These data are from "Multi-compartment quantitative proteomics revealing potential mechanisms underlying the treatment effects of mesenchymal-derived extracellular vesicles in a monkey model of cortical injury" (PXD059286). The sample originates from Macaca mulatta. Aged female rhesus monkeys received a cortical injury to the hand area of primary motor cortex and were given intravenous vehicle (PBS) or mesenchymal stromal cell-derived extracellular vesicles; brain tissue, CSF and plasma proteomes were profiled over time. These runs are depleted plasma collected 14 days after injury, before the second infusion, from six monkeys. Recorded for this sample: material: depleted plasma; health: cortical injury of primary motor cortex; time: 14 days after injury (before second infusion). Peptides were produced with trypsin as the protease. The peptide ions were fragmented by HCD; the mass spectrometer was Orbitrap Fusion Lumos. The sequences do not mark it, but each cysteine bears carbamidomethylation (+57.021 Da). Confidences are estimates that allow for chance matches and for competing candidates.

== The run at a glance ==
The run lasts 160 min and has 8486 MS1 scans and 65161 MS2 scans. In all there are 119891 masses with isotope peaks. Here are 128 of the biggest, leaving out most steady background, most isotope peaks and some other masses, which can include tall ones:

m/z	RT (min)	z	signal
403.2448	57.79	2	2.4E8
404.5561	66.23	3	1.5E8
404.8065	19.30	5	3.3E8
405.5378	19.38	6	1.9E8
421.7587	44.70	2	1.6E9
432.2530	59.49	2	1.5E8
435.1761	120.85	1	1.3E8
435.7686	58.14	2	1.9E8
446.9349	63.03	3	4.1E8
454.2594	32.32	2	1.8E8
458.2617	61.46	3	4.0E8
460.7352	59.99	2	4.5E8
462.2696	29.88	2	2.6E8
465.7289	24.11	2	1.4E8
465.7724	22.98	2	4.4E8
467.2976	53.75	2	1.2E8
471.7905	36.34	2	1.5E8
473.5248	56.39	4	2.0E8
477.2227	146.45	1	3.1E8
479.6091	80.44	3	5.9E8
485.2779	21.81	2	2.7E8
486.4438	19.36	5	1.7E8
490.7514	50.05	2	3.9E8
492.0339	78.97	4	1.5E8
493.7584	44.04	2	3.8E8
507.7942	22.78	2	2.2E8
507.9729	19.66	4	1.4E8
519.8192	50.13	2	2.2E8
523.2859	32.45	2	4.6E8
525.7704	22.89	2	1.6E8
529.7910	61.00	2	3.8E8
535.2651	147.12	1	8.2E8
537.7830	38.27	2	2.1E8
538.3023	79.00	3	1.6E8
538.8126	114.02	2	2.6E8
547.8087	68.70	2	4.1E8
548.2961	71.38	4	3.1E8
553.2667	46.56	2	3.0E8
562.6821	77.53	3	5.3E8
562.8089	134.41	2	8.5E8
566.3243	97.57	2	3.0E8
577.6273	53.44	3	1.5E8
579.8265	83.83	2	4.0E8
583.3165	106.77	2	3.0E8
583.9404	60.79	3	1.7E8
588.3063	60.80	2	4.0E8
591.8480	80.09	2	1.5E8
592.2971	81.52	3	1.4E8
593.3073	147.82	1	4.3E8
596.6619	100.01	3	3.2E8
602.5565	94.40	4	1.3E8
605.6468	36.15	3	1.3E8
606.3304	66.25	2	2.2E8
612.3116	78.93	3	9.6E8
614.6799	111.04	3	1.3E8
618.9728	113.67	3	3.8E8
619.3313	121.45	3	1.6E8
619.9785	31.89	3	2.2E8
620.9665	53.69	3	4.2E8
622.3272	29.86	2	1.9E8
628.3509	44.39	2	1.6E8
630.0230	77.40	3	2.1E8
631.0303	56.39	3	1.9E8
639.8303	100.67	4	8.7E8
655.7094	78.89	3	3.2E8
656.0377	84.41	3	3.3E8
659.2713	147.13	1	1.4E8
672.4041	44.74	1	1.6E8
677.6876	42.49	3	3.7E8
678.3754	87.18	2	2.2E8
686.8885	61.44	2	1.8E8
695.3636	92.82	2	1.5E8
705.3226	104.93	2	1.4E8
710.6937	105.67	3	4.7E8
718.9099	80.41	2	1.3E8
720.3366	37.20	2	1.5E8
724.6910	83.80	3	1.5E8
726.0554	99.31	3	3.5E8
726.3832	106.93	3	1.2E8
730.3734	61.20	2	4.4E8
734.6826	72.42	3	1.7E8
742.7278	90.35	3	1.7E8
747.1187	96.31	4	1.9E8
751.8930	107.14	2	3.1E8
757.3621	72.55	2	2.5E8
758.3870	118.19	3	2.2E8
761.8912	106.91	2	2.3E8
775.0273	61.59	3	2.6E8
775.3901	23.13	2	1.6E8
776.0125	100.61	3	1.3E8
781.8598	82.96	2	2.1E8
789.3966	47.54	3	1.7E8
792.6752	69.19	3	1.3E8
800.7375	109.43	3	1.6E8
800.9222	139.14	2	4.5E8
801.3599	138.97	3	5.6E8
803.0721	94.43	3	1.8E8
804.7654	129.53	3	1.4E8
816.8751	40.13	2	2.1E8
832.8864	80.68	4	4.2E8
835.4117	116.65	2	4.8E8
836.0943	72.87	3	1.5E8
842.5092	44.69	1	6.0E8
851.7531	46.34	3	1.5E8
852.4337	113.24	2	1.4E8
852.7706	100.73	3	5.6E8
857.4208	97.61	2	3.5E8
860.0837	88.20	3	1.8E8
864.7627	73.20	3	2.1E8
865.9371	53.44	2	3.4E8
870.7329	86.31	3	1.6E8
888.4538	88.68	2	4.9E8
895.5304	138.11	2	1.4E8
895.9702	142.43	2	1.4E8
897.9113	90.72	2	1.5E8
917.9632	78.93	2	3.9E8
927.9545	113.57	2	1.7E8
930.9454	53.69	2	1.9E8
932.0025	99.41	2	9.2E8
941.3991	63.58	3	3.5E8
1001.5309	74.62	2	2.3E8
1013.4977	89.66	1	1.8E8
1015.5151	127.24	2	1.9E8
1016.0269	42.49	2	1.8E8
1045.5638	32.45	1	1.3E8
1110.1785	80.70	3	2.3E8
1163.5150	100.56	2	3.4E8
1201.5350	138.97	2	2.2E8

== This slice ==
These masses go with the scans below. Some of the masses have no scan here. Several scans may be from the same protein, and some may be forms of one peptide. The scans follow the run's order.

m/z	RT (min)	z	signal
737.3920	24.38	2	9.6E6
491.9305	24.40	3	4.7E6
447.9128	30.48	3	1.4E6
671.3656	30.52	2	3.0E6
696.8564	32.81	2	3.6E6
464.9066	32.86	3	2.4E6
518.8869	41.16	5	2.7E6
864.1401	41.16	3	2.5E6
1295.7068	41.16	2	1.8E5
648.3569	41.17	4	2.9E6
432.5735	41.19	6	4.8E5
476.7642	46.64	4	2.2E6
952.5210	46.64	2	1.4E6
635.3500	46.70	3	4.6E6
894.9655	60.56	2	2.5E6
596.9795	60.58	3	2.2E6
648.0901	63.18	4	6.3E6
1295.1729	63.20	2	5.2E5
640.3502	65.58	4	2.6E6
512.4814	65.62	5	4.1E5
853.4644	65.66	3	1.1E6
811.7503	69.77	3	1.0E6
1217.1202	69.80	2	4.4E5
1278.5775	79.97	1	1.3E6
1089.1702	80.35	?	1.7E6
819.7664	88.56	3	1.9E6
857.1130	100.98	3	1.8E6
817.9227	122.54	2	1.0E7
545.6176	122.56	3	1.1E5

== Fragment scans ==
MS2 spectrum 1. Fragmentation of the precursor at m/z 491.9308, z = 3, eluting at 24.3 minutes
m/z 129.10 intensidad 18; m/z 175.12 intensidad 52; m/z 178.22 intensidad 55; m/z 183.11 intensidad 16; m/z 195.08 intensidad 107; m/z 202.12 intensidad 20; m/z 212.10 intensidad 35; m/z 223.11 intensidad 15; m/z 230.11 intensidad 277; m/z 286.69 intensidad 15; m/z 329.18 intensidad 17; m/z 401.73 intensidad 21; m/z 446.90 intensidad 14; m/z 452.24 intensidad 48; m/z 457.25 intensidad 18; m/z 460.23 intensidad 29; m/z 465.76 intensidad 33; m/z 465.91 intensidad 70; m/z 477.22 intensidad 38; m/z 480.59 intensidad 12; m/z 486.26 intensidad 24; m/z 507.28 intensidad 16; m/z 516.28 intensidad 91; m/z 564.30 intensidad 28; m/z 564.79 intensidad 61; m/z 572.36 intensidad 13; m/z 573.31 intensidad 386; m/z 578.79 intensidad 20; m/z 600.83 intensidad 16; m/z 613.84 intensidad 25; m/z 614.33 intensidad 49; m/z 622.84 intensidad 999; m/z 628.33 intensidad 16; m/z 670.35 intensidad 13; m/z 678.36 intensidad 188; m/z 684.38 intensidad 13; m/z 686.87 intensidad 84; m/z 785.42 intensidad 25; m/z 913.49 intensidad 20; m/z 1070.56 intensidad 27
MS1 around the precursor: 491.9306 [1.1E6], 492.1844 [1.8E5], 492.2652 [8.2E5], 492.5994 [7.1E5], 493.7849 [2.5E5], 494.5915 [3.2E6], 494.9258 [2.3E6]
ID: TQVNTQTEQLRR, high
Ions assigned:
ion	m/z
y1	175.12
y4	572.36
y4²⁺	286.69
y6²⁺	401.73
y7²⁺	465.76
y8²⁺	516.28
y9²⁺	573.31
y10²⁺	622.84
y11²⁺	686.87
b2	230.11
b3	329.18
y5-NH3	684.38
y6-NH3	785.42
y7-NH3	913.49
y7-NH3²⁺	457.25
y8-H2O²⁺	507.28
y9-H2O²⁺	564.30
y9-NH3²⁺	564.79
y10-H2O²⁺	613.84
y10-NH3²⁺	614.33
y11-NH3²⁺	678.36
b2-H2O	212.10
a2	202.12
prec-NH3³⁺	486.26

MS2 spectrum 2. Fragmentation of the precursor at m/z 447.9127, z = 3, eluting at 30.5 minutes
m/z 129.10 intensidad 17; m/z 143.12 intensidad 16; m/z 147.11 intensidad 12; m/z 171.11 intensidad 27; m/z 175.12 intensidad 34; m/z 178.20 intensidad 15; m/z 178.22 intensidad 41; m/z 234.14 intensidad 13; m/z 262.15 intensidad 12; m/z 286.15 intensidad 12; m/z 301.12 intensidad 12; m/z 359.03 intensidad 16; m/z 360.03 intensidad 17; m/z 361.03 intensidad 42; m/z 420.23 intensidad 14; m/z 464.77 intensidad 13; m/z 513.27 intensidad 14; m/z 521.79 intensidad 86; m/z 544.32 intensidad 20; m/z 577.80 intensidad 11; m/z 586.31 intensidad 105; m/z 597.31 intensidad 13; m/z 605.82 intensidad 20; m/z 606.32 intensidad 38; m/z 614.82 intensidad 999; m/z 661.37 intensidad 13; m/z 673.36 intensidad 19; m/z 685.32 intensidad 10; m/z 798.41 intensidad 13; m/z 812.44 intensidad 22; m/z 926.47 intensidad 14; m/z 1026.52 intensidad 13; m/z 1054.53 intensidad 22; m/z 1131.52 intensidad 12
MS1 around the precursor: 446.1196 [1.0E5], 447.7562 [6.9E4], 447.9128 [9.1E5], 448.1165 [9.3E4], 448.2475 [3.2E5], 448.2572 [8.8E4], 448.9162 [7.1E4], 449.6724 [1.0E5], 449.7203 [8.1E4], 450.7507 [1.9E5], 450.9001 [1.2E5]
ID: IGENVRELQQR, high
Ions assigned:
ion	m/z
y1	175.12
y4	544.32
y5	673.36
y7²⁺	464.77
y8²⁺	521.79
y9²⁺	586.31
y10²⁺	614.82
b2	171.11
b5	513.27
b7	798.41
y2-NH3	286.15
y6-NH3	812.44
y9-NH3²⁺	577.80
y10-H2O²⁺	605.82
y10-NH3²⁺	606.32
a2	143.12
int(GEN)	301.12

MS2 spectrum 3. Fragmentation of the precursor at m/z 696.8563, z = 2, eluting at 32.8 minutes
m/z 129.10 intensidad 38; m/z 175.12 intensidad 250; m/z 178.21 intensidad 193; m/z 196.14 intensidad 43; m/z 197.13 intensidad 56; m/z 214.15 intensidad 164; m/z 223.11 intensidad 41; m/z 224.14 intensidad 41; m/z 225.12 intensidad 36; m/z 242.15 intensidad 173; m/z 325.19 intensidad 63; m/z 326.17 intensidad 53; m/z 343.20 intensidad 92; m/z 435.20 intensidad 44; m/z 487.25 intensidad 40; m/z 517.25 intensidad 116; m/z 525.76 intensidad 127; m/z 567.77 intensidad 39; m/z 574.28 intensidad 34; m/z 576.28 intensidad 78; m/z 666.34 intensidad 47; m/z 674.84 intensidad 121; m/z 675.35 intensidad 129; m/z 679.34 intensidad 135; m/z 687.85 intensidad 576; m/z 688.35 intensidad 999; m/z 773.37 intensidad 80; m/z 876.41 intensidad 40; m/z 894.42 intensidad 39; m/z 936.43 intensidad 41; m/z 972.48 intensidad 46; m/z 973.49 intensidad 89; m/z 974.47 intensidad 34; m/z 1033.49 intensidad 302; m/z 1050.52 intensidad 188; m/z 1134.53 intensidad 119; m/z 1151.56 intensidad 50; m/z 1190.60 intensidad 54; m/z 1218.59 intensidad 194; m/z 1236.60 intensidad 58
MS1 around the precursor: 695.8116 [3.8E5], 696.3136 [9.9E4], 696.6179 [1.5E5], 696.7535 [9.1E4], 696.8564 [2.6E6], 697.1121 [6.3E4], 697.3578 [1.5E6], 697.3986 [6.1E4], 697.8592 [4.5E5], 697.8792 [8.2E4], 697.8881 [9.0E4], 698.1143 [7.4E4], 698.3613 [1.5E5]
ID: QLTPYAQRMER, fairly high
Ions assigned:
ion	m/z
y1	175.12
y3	435.20
y8	1050.52
y8²⁺	525.76
y9	1151.56
y9²⁺	576.28
b2	242.15
b3	343.20
b10	1218.59
y4-NH3	574.28
y6-NH3	773.37
y7-NH3	936.43
y8-NH3	1033.49
y8-NH3²⁺	517.25
y9-NH3	1134.53
y9-NH3²⁺	567.77
b2-H2O	224.14
b2-NH3	225.12
b3-H2O	325.19
b3-NH3	326.17
a2	214.15
a10	1190.60
prec-H2O²⁺	687.85
prec-NH3²⁺	688.35
int(AQRM)	487.25

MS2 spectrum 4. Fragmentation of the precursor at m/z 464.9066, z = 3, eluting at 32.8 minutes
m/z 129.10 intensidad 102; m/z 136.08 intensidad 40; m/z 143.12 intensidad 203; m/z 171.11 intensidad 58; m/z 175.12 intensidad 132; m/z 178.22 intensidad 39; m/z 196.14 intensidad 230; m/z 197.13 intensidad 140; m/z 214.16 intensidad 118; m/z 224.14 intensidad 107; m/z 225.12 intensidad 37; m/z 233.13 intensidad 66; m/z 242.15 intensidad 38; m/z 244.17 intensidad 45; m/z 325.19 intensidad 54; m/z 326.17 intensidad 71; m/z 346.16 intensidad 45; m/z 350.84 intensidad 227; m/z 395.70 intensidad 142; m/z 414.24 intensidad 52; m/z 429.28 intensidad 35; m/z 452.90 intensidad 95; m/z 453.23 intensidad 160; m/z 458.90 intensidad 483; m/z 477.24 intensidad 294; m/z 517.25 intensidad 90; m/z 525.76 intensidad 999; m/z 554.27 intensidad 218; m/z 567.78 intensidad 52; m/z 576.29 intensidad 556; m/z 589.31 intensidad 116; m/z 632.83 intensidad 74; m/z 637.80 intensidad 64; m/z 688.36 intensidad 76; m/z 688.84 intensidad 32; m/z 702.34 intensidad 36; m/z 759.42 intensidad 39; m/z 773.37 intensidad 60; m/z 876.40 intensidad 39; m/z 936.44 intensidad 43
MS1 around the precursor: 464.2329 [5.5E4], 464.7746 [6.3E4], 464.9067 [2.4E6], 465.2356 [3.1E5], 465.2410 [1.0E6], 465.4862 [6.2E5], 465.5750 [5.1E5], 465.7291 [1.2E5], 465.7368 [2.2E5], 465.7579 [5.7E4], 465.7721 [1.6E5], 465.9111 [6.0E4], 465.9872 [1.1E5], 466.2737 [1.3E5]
The same neutral mass as scan 3, at another charge and at about the same time. The peaks in common include that scan's b2, y1, y8²⁺ and y9²⁺.
ID: QLTPYAQRMER, high
Ions assigned:
ion	m/z
y1	175.12
y6²⁺	395.70
y7²⁺	477.24
y8²⁺	525.76
y8³⁺	350.84
y9²⁺	576.29
y10²⁺	632.83
b2	242.15
y5-NH3	702.34
y6-NH3	773.37
y7-NH3	936.44
y8-NH3²⁺	517.25
y9-NH3²⁺	567.78
b2-H2O	224.14
b2-NH3	225.12
b3-H2O	325.19
b3-NH3	326.17
a2	214.16
prec-H2O³⁺	458.90
imm Y	136.08

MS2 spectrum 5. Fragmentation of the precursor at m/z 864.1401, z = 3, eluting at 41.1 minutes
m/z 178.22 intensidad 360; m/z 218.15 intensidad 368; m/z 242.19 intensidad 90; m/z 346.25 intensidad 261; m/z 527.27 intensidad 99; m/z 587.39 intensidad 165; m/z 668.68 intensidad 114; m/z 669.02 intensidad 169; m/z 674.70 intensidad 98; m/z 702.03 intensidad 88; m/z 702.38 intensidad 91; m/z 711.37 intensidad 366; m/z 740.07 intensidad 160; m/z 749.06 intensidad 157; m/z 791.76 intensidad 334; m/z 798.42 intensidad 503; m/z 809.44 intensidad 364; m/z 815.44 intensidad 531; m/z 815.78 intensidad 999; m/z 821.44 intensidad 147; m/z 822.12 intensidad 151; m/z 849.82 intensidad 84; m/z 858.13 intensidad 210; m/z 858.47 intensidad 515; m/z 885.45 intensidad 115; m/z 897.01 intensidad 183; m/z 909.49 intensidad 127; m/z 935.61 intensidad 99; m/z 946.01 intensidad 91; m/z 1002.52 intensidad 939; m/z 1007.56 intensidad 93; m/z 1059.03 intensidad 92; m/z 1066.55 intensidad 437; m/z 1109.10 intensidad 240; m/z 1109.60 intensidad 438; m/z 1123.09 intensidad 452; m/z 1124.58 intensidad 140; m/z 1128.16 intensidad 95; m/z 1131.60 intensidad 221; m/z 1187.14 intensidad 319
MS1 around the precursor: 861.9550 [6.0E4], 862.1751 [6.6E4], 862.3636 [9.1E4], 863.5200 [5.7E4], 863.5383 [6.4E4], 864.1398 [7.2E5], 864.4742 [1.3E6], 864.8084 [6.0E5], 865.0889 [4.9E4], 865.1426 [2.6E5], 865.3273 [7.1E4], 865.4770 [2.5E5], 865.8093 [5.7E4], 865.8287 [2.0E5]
ID: VLRENADSLQTSLRPHADQLKAK, fairly high
Ions assigned:
ion	m/z
y2	218.15
y3	346.25
y5	587.39
y9	1007.56
y16²⁺	897.01
b7	798.42
b8	885.45
b16²⁺	909.49
b18²⁺	1002.52
b19²⁺	1066.55
b20²⁺	1123.09
b21²⁺	1187.14
y17-NH3²⁺	946.01
prec-H2O³⁺	858.13
prec-NH3³⁺	858.47
int(LK)	242.19

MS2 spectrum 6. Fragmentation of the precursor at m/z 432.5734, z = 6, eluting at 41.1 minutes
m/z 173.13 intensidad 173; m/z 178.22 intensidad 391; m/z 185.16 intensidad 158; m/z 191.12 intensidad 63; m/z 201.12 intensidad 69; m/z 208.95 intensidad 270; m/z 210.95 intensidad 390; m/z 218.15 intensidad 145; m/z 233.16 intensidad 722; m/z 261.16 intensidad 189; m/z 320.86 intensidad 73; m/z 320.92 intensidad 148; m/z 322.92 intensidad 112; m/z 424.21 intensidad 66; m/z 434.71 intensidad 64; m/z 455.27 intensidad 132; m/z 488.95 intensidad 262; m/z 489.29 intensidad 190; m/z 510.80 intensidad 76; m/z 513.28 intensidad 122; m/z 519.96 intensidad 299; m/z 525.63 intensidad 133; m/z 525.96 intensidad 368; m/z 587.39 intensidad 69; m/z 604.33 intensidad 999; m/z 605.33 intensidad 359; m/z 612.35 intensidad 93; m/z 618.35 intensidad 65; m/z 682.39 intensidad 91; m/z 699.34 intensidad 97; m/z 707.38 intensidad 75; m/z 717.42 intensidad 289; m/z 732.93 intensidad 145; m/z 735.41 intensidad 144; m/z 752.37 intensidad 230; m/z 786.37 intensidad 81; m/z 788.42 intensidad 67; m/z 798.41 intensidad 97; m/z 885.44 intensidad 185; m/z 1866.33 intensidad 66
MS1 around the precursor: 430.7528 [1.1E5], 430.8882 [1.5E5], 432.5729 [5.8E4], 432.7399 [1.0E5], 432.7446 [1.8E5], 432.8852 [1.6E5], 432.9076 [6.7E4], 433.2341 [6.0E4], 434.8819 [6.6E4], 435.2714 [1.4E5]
The same neutral mass as scan 5, in a different charge state and at about the same time. Recurring here: that scan's b7, b8, y2 and y5.
ID: VLRENADSLQTSLRPHADQLKAK, fairly high
Ions assigned:
ion	m/z
y2	218.15
y5	587.39
y12²⁺	682.39
y12³⁺	455.27
y13²⁺	732.93
y13³⁺	488.95
b5	612.35
b7	798.41
b8	885.44
y2-NH3	201.12
y14-NH3²⁺	788.42
b8-NH3²⁺	434.71
b11-H2O²⁺	605.33
a2	185.16
int(LREN)	513.28

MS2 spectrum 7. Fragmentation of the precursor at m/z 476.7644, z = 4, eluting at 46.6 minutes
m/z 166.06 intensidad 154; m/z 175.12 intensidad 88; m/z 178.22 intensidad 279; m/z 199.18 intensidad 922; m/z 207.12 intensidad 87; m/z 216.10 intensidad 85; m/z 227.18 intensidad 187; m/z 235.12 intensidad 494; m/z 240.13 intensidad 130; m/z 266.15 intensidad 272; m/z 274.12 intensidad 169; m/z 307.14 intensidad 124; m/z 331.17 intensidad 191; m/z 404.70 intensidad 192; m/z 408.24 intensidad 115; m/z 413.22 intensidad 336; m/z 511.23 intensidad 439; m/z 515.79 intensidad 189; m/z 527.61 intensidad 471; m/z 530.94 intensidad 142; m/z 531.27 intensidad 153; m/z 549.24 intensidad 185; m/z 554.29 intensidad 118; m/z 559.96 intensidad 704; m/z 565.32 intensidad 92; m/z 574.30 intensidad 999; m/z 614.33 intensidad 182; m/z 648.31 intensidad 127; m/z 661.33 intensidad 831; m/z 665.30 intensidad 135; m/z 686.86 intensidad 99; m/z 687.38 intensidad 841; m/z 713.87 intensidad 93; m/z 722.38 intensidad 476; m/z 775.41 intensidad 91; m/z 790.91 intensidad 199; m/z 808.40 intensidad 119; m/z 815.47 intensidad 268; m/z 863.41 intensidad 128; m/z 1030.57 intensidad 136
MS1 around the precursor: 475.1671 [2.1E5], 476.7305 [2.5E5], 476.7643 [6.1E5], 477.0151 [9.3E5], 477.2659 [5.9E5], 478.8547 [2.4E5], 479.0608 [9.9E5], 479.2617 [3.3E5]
ID: LLPHANEVSQKIGENVR, high
Ions assigned:
ion	m/z
y1	175.12
y5	574.30
y6	687.38
y7	815.47
y7²⁺	408.24
y9	1030.57
y9²⁺	515.79
y10²⁺	565.32
y12²⁺	686.86
y13²⁺	722.38
y14²⁺	790.91
y14³⁺	527.61
y15³⁺	559.96
b2	227.18
b7	775.41
y13-NH3²⁺	713.87
a2	199.18
int(PH-CO)	207.12
int(SQ)	216.10
int(PH)	235.12
int(PHANE)	549.24
int(PHANEV)	648.31

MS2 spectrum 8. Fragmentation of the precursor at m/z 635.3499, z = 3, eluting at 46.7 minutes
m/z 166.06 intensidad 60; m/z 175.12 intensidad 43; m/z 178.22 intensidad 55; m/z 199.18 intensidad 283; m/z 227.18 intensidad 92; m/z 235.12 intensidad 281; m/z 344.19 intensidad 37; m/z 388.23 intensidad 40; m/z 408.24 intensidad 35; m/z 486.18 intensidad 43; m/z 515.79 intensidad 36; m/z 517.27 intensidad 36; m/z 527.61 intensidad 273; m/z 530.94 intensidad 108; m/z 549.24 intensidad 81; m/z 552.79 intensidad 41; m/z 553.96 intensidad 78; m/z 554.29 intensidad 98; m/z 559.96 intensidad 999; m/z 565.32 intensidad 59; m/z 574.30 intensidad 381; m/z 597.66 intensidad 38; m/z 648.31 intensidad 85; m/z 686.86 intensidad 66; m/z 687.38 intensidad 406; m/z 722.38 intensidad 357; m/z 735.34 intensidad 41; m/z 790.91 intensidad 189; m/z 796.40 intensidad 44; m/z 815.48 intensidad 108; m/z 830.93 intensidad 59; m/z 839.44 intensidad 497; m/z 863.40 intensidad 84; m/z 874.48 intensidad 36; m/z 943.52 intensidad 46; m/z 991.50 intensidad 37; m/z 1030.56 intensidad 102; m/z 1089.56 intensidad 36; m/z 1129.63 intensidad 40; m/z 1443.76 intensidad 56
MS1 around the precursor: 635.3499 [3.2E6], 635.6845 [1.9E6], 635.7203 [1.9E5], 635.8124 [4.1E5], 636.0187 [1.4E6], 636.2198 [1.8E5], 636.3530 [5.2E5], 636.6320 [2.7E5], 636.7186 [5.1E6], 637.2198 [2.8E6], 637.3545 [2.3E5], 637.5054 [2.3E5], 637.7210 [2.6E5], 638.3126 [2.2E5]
The same neutral mass as scan 7, at another charge and at about the same time. The peaks in common include that scan's y9, y9²⁺, y10²⁺, y12²⁺, y13²⁺, y14²⁺, y14³⁺ and y15³⁺.
ID: LLPHANEVSQKIGENVR, high
Ions assigned:
ion	m/z
y1	175.12
y3	388.23
y4	517.27
y5	574.30
y6	687.38
y6²⁺	344.19
y7	815.48
y7²⁺	408.24
y9	1030.56
y9²⁺	515.79
y10	1129.63
y10²⁺	565.32
y12²⁺	686.86
y13	1443.76
y13²⁺	722.38
y14²⁺	790.91
y14³⁺	527.61
y15²⁺	839.44
y15³⁺	559.96
y16³⁺	597.66
b2	227.18
b8	874.48
y15-NH3²⁺	830.93
a2	199.18
int(PH)	235.12
int(PHANE)	549.24
int(PHANEV)	648.31

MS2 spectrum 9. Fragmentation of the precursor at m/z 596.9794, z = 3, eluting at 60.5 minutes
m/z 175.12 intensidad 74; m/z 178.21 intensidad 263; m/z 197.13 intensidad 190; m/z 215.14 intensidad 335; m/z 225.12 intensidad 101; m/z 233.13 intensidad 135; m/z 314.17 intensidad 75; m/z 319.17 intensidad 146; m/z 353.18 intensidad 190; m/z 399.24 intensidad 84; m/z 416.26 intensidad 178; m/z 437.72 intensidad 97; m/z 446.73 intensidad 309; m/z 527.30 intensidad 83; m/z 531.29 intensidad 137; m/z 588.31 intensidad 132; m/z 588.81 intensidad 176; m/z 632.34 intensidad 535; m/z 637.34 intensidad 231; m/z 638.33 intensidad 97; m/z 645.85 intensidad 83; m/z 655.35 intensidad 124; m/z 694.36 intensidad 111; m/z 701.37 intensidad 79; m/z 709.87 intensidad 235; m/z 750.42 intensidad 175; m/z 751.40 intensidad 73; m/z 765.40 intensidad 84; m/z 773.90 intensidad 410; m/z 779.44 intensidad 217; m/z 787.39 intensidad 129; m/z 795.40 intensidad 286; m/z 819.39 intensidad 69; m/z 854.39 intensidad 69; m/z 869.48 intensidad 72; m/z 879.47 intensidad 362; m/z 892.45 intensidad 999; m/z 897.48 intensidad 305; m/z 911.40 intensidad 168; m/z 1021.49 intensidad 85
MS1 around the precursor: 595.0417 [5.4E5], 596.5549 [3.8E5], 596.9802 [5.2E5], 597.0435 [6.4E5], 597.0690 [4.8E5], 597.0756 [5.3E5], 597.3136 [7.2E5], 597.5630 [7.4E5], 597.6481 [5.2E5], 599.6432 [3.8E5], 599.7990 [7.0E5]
ID: ELQQRLEPYTDQLR, high
Ions assigned:
ion	m/z
y1	175.12
y3	416.26
y4	531.29
y5	632.34
y6	795.40
y7	892.45
y7²⁺	446.73
y8	1021.49
y10²⁺	645.85
y11²⁺	709.87
y12²⁺	773.90
b5	655.35
b7	897.48
y3-NH3	399.24
y7-H2O²⁺	437.72
y11-NH3²⁺	701.37
y12-NH3²⁺	765.40
b2-H2O	225.12
b3-H2O	353.18
b5-H2O	637.34
b5-H2O²⁺	319.17
b6-H2O	750.42
b7-H2O	879.47
a2	215.14
a7	869.48
int(QRLE)	527.30

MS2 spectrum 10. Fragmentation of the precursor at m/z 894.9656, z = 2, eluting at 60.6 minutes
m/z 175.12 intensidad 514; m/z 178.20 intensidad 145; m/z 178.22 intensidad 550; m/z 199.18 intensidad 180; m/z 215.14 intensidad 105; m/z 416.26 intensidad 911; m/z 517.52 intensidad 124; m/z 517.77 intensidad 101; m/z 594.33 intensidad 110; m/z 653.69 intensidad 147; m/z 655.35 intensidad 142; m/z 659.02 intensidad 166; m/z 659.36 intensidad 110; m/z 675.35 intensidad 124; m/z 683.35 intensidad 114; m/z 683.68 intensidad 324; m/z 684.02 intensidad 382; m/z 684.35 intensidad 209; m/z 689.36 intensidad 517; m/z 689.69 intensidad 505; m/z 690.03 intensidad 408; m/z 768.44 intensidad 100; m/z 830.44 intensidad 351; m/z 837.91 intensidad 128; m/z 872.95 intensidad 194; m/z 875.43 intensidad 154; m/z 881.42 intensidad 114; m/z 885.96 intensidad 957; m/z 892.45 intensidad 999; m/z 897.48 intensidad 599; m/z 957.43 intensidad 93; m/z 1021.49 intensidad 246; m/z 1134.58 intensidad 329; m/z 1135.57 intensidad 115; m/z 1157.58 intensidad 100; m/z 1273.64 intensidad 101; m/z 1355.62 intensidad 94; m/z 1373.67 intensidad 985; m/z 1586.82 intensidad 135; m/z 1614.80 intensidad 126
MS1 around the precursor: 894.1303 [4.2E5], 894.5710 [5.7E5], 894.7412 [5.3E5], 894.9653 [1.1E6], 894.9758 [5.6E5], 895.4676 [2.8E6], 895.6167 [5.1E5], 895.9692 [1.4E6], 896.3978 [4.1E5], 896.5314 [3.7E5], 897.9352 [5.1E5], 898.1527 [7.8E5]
The same neutral mass as scan 9, in a different charge state and at about the same time. Recurring here: that scan's b5, b7, y1, y3, y7 and y8.
ID: ELQQRLEPYTDQLR, high
Ions assigned:
ion	m/z
y1	175.12
y3	416.26
y7	892.45
y8	1021.49
y9	1134.58
y13²⁺	830.44
b5	655.35
b6	768.44
b7	897.48
b11	1373.67
b13	1614.80
y7-NH3	875.43
y10-NH3	1273.64
a2	215.14
a13	1586.82
prec-H2O²⁺	885.96

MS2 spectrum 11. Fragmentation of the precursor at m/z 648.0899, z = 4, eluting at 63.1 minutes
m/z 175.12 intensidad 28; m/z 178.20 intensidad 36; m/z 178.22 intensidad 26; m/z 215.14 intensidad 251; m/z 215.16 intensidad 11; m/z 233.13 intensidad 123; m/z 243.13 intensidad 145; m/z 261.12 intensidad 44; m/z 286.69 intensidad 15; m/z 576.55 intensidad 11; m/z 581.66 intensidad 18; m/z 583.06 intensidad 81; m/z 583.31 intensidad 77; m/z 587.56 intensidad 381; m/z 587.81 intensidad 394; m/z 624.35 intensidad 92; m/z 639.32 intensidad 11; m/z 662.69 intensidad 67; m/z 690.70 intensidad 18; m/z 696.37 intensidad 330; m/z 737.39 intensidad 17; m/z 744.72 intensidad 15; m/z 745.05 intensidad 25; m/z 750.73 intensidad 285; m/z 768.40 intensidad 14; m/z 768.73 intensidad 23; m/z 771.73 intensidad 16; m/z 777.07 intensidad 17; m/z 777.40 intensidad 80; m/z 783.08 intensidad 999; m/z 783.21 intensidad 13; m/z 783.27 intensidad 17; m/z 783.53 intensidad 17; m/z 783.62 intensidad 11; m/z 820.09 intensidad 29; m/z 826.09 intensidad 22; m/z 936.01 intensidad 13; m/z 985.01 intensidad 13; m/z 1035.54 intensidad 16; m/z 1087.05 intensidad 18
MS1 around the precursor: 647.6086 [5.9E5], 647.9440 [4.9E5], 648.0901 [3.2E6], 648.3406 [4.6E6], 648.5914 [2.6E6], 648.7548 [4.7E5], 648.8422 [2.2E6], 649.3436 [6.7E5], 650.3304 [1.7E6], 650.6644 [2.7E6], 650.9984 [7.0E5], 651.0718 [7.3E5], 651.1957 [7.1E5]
ID: LEPYTDQLRTQVNTQTEQLRR, high
Ions assigned:
ion	m/z
y1	175.12
y4²⁺	286.69
y12²⁺	737.39
y14³⁺	581.66
y15²⁺	936.01
y15³⁺	624.35
y16³⁺	662.69
y17³⁺	696.37
y18³⁺	750.73
y19³⁺	783.08
y19⁴⁺	587.56
y20³⁺	826.09
b2	243.13
y16-NH3²⁺	985.01
y17-NH3²⁺	1035.54
a2	215.14
int(PY-CO)	233.13
int(PY)	261.12
y19⁴⁺ iso1	587.81

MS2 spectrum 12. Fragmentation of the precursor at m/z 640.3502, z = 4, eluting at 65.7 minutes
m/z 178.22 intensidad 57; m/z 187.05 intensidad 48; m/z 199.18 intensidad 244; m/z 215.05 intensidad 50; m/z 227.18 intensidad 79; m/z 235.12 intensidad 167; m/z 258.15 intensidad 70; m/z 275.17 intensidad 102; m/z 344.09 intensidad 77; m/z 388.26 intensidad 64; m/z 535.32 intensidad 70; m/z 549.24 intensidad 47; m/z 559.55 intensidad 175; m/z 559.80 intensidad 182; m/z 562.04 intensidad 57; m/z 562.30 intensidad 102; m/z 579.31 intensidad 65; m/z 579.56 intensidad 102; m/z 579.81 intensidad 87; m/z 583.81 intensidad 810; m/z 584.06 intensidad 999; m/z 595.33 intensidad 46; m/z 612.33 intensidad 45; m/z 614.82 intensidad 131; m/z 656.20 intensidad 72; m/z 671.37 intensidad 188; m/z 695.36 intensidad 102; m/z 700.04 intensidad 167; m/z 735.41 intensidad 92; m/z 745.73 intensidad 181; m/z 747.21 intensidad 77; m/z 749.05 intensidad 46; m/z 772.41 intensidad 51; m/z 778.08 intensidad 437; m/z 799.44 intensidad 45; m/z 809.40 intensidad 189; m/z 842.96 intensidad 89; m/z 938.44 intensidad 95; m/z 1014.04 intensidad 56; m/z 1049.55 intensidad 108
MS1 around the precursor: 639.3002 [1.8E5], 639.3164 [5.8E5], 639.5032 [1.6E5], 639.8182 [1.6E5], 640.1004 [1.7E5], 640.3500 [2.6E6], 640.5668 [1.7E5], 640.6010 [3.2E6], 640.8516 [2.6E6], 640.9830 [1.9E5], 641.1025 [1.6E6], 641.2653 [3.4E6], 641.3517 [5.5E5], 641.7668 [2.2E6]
Compared with scan 7, the neutral mass is about 654.34 Da heavier. Shared peaks include that scan's b2. Moved by the same mass, divided by the ion's charge: that scan's y7²⁺ to 735.41 (y12²⁺ here), y9²⁺ to 842.96 (y14²⁺ here), y12²⁺ to 1014.04 (y17²⁺ here), y13²⁺ to 1049.55 (y18²⁺ here), y14³⁺ to 745.73 (y19³⁺ here).
ID: LLPHANEVSQKIGENVRELQQR, fairly high
Ions assigned:
ion	m/z
y10²⁺	614.82
y11²⁺	671.37
y12²⁺	735.41
y13²⁺	799.44
y14²⁺	842.96
y15³⁺	595.33
y17²⁺	1014.04
y18²⁺	1049.55
y18³⁺	700.04
y19³⁺	745.73
y19⁴⁺	559.55
y20³⁺	778.08
y20⁴⁺	583.81
b2	227.18
a2	199.18
int(PHANE)	549.24
y19⁴⁺ iso1	559.80
y20⁴⁺ iso1	584.06

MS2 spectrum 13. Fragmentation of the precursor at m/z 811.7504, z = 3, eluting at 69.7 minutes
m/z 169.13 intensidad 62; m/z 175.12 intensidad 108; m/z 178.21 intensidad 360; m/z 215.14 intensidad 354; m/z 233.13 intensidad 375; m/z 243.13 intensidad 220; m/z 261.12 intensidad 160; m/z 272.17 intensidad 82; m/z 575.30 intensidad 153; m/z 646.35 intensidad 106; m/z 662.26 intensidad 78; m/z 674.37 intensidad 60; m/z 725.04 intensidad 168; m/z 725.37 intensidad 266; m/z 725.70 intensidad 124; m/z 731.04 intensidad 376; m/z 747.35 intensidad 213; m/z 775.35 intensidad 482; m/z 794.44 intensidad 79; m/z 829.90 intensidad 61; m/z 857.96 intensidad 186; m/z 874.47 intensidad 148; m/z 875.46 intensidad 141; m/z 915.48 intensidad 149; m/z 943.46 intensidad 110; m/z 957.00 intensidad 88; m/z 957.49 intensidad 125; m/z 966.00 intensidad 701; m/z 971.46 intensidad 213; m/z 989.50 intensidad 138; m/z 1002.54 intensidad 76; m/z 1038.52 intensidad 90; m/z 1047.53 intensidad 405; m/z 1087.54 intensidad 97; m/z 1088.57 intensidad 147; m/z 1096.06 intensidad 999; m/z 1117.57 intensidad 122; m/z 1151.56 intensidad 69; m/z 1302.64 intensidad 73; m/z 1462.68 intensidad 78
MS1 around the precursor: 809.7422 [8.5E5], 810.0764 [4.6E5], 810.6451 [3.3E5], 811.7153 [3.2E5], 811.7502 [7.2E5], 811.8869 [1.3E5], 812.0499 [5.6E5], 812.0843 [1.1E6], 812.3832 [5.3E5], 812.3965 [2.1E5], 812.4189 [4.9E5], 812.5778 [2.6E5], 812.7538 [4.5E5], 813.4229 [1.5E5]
Against scan 11, the neutral mass is about 156.10 Da lighter. Recurring here: that scan's b2 and y1. Moved by the same mass, divided by the ion's charge: that scan's y15²⁺ to 857.96 (y14²⁺ here), y19³⁺ to 731.04 (y18³⁺ here).
ID: LEPYTDQLRTQVNTQTEQLR, high
Ions assigned:
ion	m/z
y1	175.12
y5	646.35
y7	875.46
y8	989.50
y9	1088.57
y14²⁺	857.96
y15²⁺	915.48
y16²⁺	966.00
y17²⁺	1047.53
y18²⁺	1096.06
y18³⁺	731.04
b2	243.13
y16-H2O²⁺	957.00
y16-NH3²⁺	957.49
y17-H2O²⁺	1038.52
y18-NH3²⁺	1087.54
a2	215.14
int(PY-CO)	233.13
int(PY)	261.12

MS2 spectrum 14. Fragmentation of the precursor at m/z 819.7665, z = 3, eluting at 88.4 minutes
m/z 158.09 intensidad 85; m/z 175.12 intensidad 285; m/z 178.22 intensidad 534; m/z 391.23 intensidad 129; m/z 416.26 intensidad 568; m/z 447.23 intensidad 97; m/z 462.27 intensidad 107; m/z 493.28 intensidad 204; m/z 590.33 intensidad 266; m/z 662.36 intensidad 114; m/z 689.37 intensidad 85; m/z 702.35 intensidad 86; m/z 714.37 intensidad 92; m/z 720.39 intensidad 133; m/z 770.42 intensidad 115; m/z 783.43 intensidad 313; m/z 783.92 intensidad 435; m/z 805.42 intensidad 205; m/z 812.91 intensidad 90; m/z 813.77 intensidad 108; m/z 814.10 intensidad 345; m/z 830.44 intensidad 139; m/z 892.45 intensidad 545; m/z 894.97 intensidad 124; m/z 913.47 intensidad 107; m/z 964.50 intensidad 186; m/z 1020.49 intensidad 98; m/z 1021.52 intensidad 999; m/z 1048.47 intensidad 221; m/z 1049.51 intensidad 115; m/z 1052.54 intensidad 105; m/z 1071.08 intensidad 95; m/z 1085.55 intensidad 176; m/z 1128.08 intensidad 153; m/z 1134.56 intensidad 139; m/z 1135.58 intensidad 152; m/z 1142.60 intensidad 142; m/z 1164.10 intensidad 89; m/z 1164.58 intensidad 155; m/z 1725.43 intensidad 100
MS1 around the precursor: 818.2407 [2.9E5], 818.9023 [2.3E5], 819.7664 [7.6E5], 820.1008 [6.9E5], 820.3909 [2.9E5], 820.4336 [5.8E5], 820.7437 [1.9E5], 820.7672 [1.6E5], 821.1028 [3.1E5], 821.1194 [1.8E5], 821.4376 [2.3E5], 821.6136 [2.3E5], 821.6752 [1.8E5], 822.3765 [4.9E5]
Relative to scan 10, the neutral mass is about 668.36 Da heavier. The peaks in common include scan 10's y1, y3, y7 and y13²⁺.
ID: IGENVRELQQRLEPYTDQLR, fairly high
Ions assigned:
ion	m/z
y1	175.12
y3	416.26
y7	892.45
y13²⁺	830.44
y14²⁺	894.97
b11²⁺	662.36
b13²⁺	783.43
b15²⁺	913.47
b17²⁺	1021.52
b18²⁺	1085.55
y1-NH3	158.09
y15-NH3²⁺	964.50
y18-NH3²⁺	1135.58
y19-NH3²⁺	1164.10
prec-H2O³⁺	813.77
prec-NH3³⁺	814.10
b13²⁺ iso1	783.92

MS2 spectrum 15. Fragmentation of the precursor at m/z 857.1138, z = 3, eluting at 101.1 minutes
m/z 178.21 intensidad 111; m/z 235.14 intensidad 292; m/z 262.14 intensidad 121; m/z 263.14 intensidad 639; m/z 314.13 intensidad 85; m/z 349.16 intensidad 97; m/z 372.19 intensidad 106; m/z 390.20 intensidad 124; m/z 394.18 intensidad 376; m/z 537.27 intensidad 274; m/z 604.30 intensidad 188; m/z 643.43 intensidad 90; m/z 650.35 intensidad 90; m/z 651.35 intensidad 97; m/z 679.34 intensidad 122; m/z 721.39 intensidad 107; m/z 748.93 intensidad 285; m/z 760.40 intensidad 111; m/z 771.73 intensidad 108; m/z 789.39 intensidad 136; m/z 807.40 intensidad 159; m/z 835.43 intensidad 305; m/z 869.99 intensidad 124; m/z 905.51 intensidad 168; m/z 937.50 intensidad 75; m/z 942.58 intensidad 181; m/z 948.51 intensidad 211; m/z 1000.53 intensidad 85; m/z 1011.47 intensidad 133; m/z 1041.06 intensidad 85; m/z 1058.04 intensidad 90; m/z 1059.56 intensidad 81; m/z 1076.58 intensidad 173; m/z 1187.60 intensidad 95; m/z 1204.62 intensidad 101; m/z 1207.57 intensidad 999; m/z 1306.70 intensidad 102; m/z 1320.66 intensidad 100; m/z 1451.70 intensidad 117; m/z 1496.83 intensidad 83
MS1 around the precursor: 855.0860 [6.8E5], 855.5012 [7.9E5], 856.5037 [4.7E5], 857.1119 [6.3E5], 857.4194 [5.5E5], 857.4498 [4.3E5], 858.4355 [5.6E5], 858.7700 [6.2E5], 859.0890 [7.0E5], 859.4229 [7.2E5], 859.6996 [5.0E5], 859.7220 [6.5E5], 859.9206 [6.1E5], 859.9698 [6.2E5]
ID: EAVEHLQKSELTQQLNALFQDK, high
Ions assigned:
ion	m/z
y2	262.14
y3	390.20
y4	537.27
y5	650.35
y6	721.39
y7	835.43
y8	948.51
y9	1076.58
y10	1204.62
b6	679.34
b7	807.40
y3-H2O	372.19
y9-NH3	1059.56
y10-NH3	1187.60
y16-NH3²⁺	937.50
b7-H2O	789.39
a6	651.35
Apparently also in the isolation window: YVMLPVADQYNCIK (2+, m/z 857.42): b2 263.14, b3 394.18, y10 1207.57, y11 1320.66, y12 1451.70

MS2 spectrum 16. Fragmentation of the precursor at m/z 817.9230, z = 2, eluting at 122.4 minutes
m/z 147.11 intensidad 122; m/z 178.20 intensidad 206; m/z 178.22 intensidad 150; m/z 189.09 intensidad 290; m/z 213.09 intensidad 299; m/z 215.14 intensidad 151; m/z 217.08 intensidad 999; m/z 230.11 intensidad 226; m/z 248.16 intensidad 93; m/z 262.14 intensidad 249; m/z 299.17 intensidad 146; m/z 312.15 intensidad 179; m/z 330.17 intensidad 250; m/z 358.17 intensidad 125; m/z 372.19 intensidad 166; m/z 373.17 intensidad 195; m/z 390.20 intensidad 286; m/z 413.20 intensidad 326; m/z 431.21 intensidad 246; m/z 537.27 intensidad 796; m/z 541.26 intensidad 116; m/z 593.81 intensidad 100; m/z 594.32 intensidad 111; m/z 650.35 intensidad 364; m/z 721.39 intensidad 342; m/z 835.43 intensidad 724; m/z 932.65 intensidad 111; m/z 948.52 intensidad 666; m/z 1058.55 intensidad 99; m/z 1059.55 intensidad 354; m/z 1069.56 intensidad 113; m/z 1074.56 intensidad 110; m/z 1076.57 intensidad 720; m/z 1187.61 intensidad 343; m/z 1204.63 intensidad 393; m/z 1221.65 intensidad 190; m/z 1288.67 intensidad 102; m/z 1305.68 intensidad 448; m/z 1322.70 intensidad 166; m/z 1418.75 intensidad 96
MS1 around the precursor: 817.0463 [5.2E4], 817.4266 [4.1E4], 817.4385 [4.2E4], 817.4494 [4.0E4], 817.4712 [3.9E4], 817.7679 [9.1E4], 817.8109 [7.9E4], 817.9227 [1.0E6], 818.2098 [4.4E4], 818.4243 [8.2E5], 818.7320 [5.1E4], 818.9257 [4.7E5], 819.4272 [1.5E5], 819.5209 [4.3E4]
Against scan 15, the neutral mass is about 934.49 Da lighter. The peaks in common include scan 15's y3, y4, y5, y6, y7, y8, y9 and y10.
ID: SELTQQLNALFQDK, high
Ions assigned:
ion	m/z
y1	147.11
y2	262.14
y3	390.20
y4	537.27
y5	650.35
y6	721.39
y7	835.43
y8	948.52
y9	1076.57
y10	1204.63
y11	1305.68
b2	217.08
b3	330.17
b4	431.21
y3-H2O	372.19
y3-NH3	373.17
y9-H2O	1058.55
y9-NH3	1059.55
y10-NH3	1187.61
y10-H2O²⁺	593.81
b3-H2O	312.15
b4-H2O	413.20
b5-H2O	541.26
a2	189.09
int(LT)	215.14
int(TQ)	230.11
int(LNA)	299.17
int(TQQ)	358.17
y10-H2O²⁺ iso1	594.32

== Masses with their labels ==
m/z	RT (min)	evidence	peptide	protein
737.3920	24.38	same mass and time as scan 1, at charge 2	TQVNTQTEQLRR	APOA4
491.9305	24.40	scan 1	TQVNTQTEQLRR	APOA4
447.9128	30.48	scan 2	IGENVRELQQR	APOA4
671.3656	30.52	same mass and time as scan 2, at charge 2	IGENVRELQQR	APOA4
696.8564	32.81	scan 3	QLTPYAQRMER	APOA4
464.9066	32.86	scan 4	QLTPYAQRMER	APOA4
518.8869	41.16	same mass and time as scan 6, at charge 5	VLRENADSLQTSLRPHADQLKAK	APOA4
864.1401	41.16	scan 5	VLRENADSLQTSLRPHADQLKAK	APOA4
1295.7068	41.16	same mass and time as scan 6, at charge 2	VLRENADSLQTSLRPHADQLKAK	APOA4
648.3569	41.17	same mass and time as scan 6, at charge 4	VLRENADSLQTSLRPHADQLKAK	APOA4
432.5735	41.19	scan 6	VLRENADSLQTSLRPHADQLKAK	APOA4
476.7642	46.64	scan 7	LLPHANEVSQKIGENVR	APOA4
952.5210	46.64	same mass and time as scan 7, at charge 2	LLPHANEVSQKIGENVR	APOA4
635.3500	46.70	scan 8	LLPHANEVSQKIGENVR	APOA4
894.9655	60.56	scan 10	ELQQRLEPYTDQLR	APOA4
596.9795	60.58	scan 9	ELQQRLEPYTDQLR	APOA4
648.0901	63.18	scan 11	LEPYTDQLRTQVNTQTEQLRR	APOA4
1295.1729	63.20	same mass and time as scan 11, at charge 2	LEPYTDQLRTQVNTQTEQLRR	APOA4
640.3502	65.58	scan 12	LLPHANEVSQKIGENVRELQQR	APOA4
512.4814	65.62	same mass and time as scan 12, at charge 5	LLPHANEVSQKIGENVRELQQR	APOA4
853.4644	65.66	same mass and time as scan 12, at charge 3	LLPHANEVSQKIGENVRELQQR	APOA4
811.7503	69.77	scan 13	LEPYTDQLRTQVNTQTEQLR	APOA4
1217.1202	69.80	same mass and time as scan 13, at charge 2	LEPYTDQLRTQVNTQTEQLR	APOA4
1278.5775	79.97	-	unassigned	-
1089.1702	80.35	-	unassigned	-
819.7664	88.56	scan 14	IGENVRELQQRLEPYTDQLR	APOA4
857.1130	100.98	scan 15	EAVEHLQKSELTQQLNALFQDK	APOA4
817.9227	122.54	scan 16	SELTQQLNALFQDK	APOA4
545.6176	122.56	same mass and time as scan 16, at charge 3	SELTQQLNALFQDK	APOA4

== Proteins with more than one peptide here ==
- Scans 1, 2, 3, 4, 5, 6, 7, 8, 9, 10, 11, 12, 13, 14, 15 and 16: 12 peptides of Apolipoprotein A-IV (APOA4, F7FQN6). These scans cover residues 44-65 and 113-189 of its 441 residues.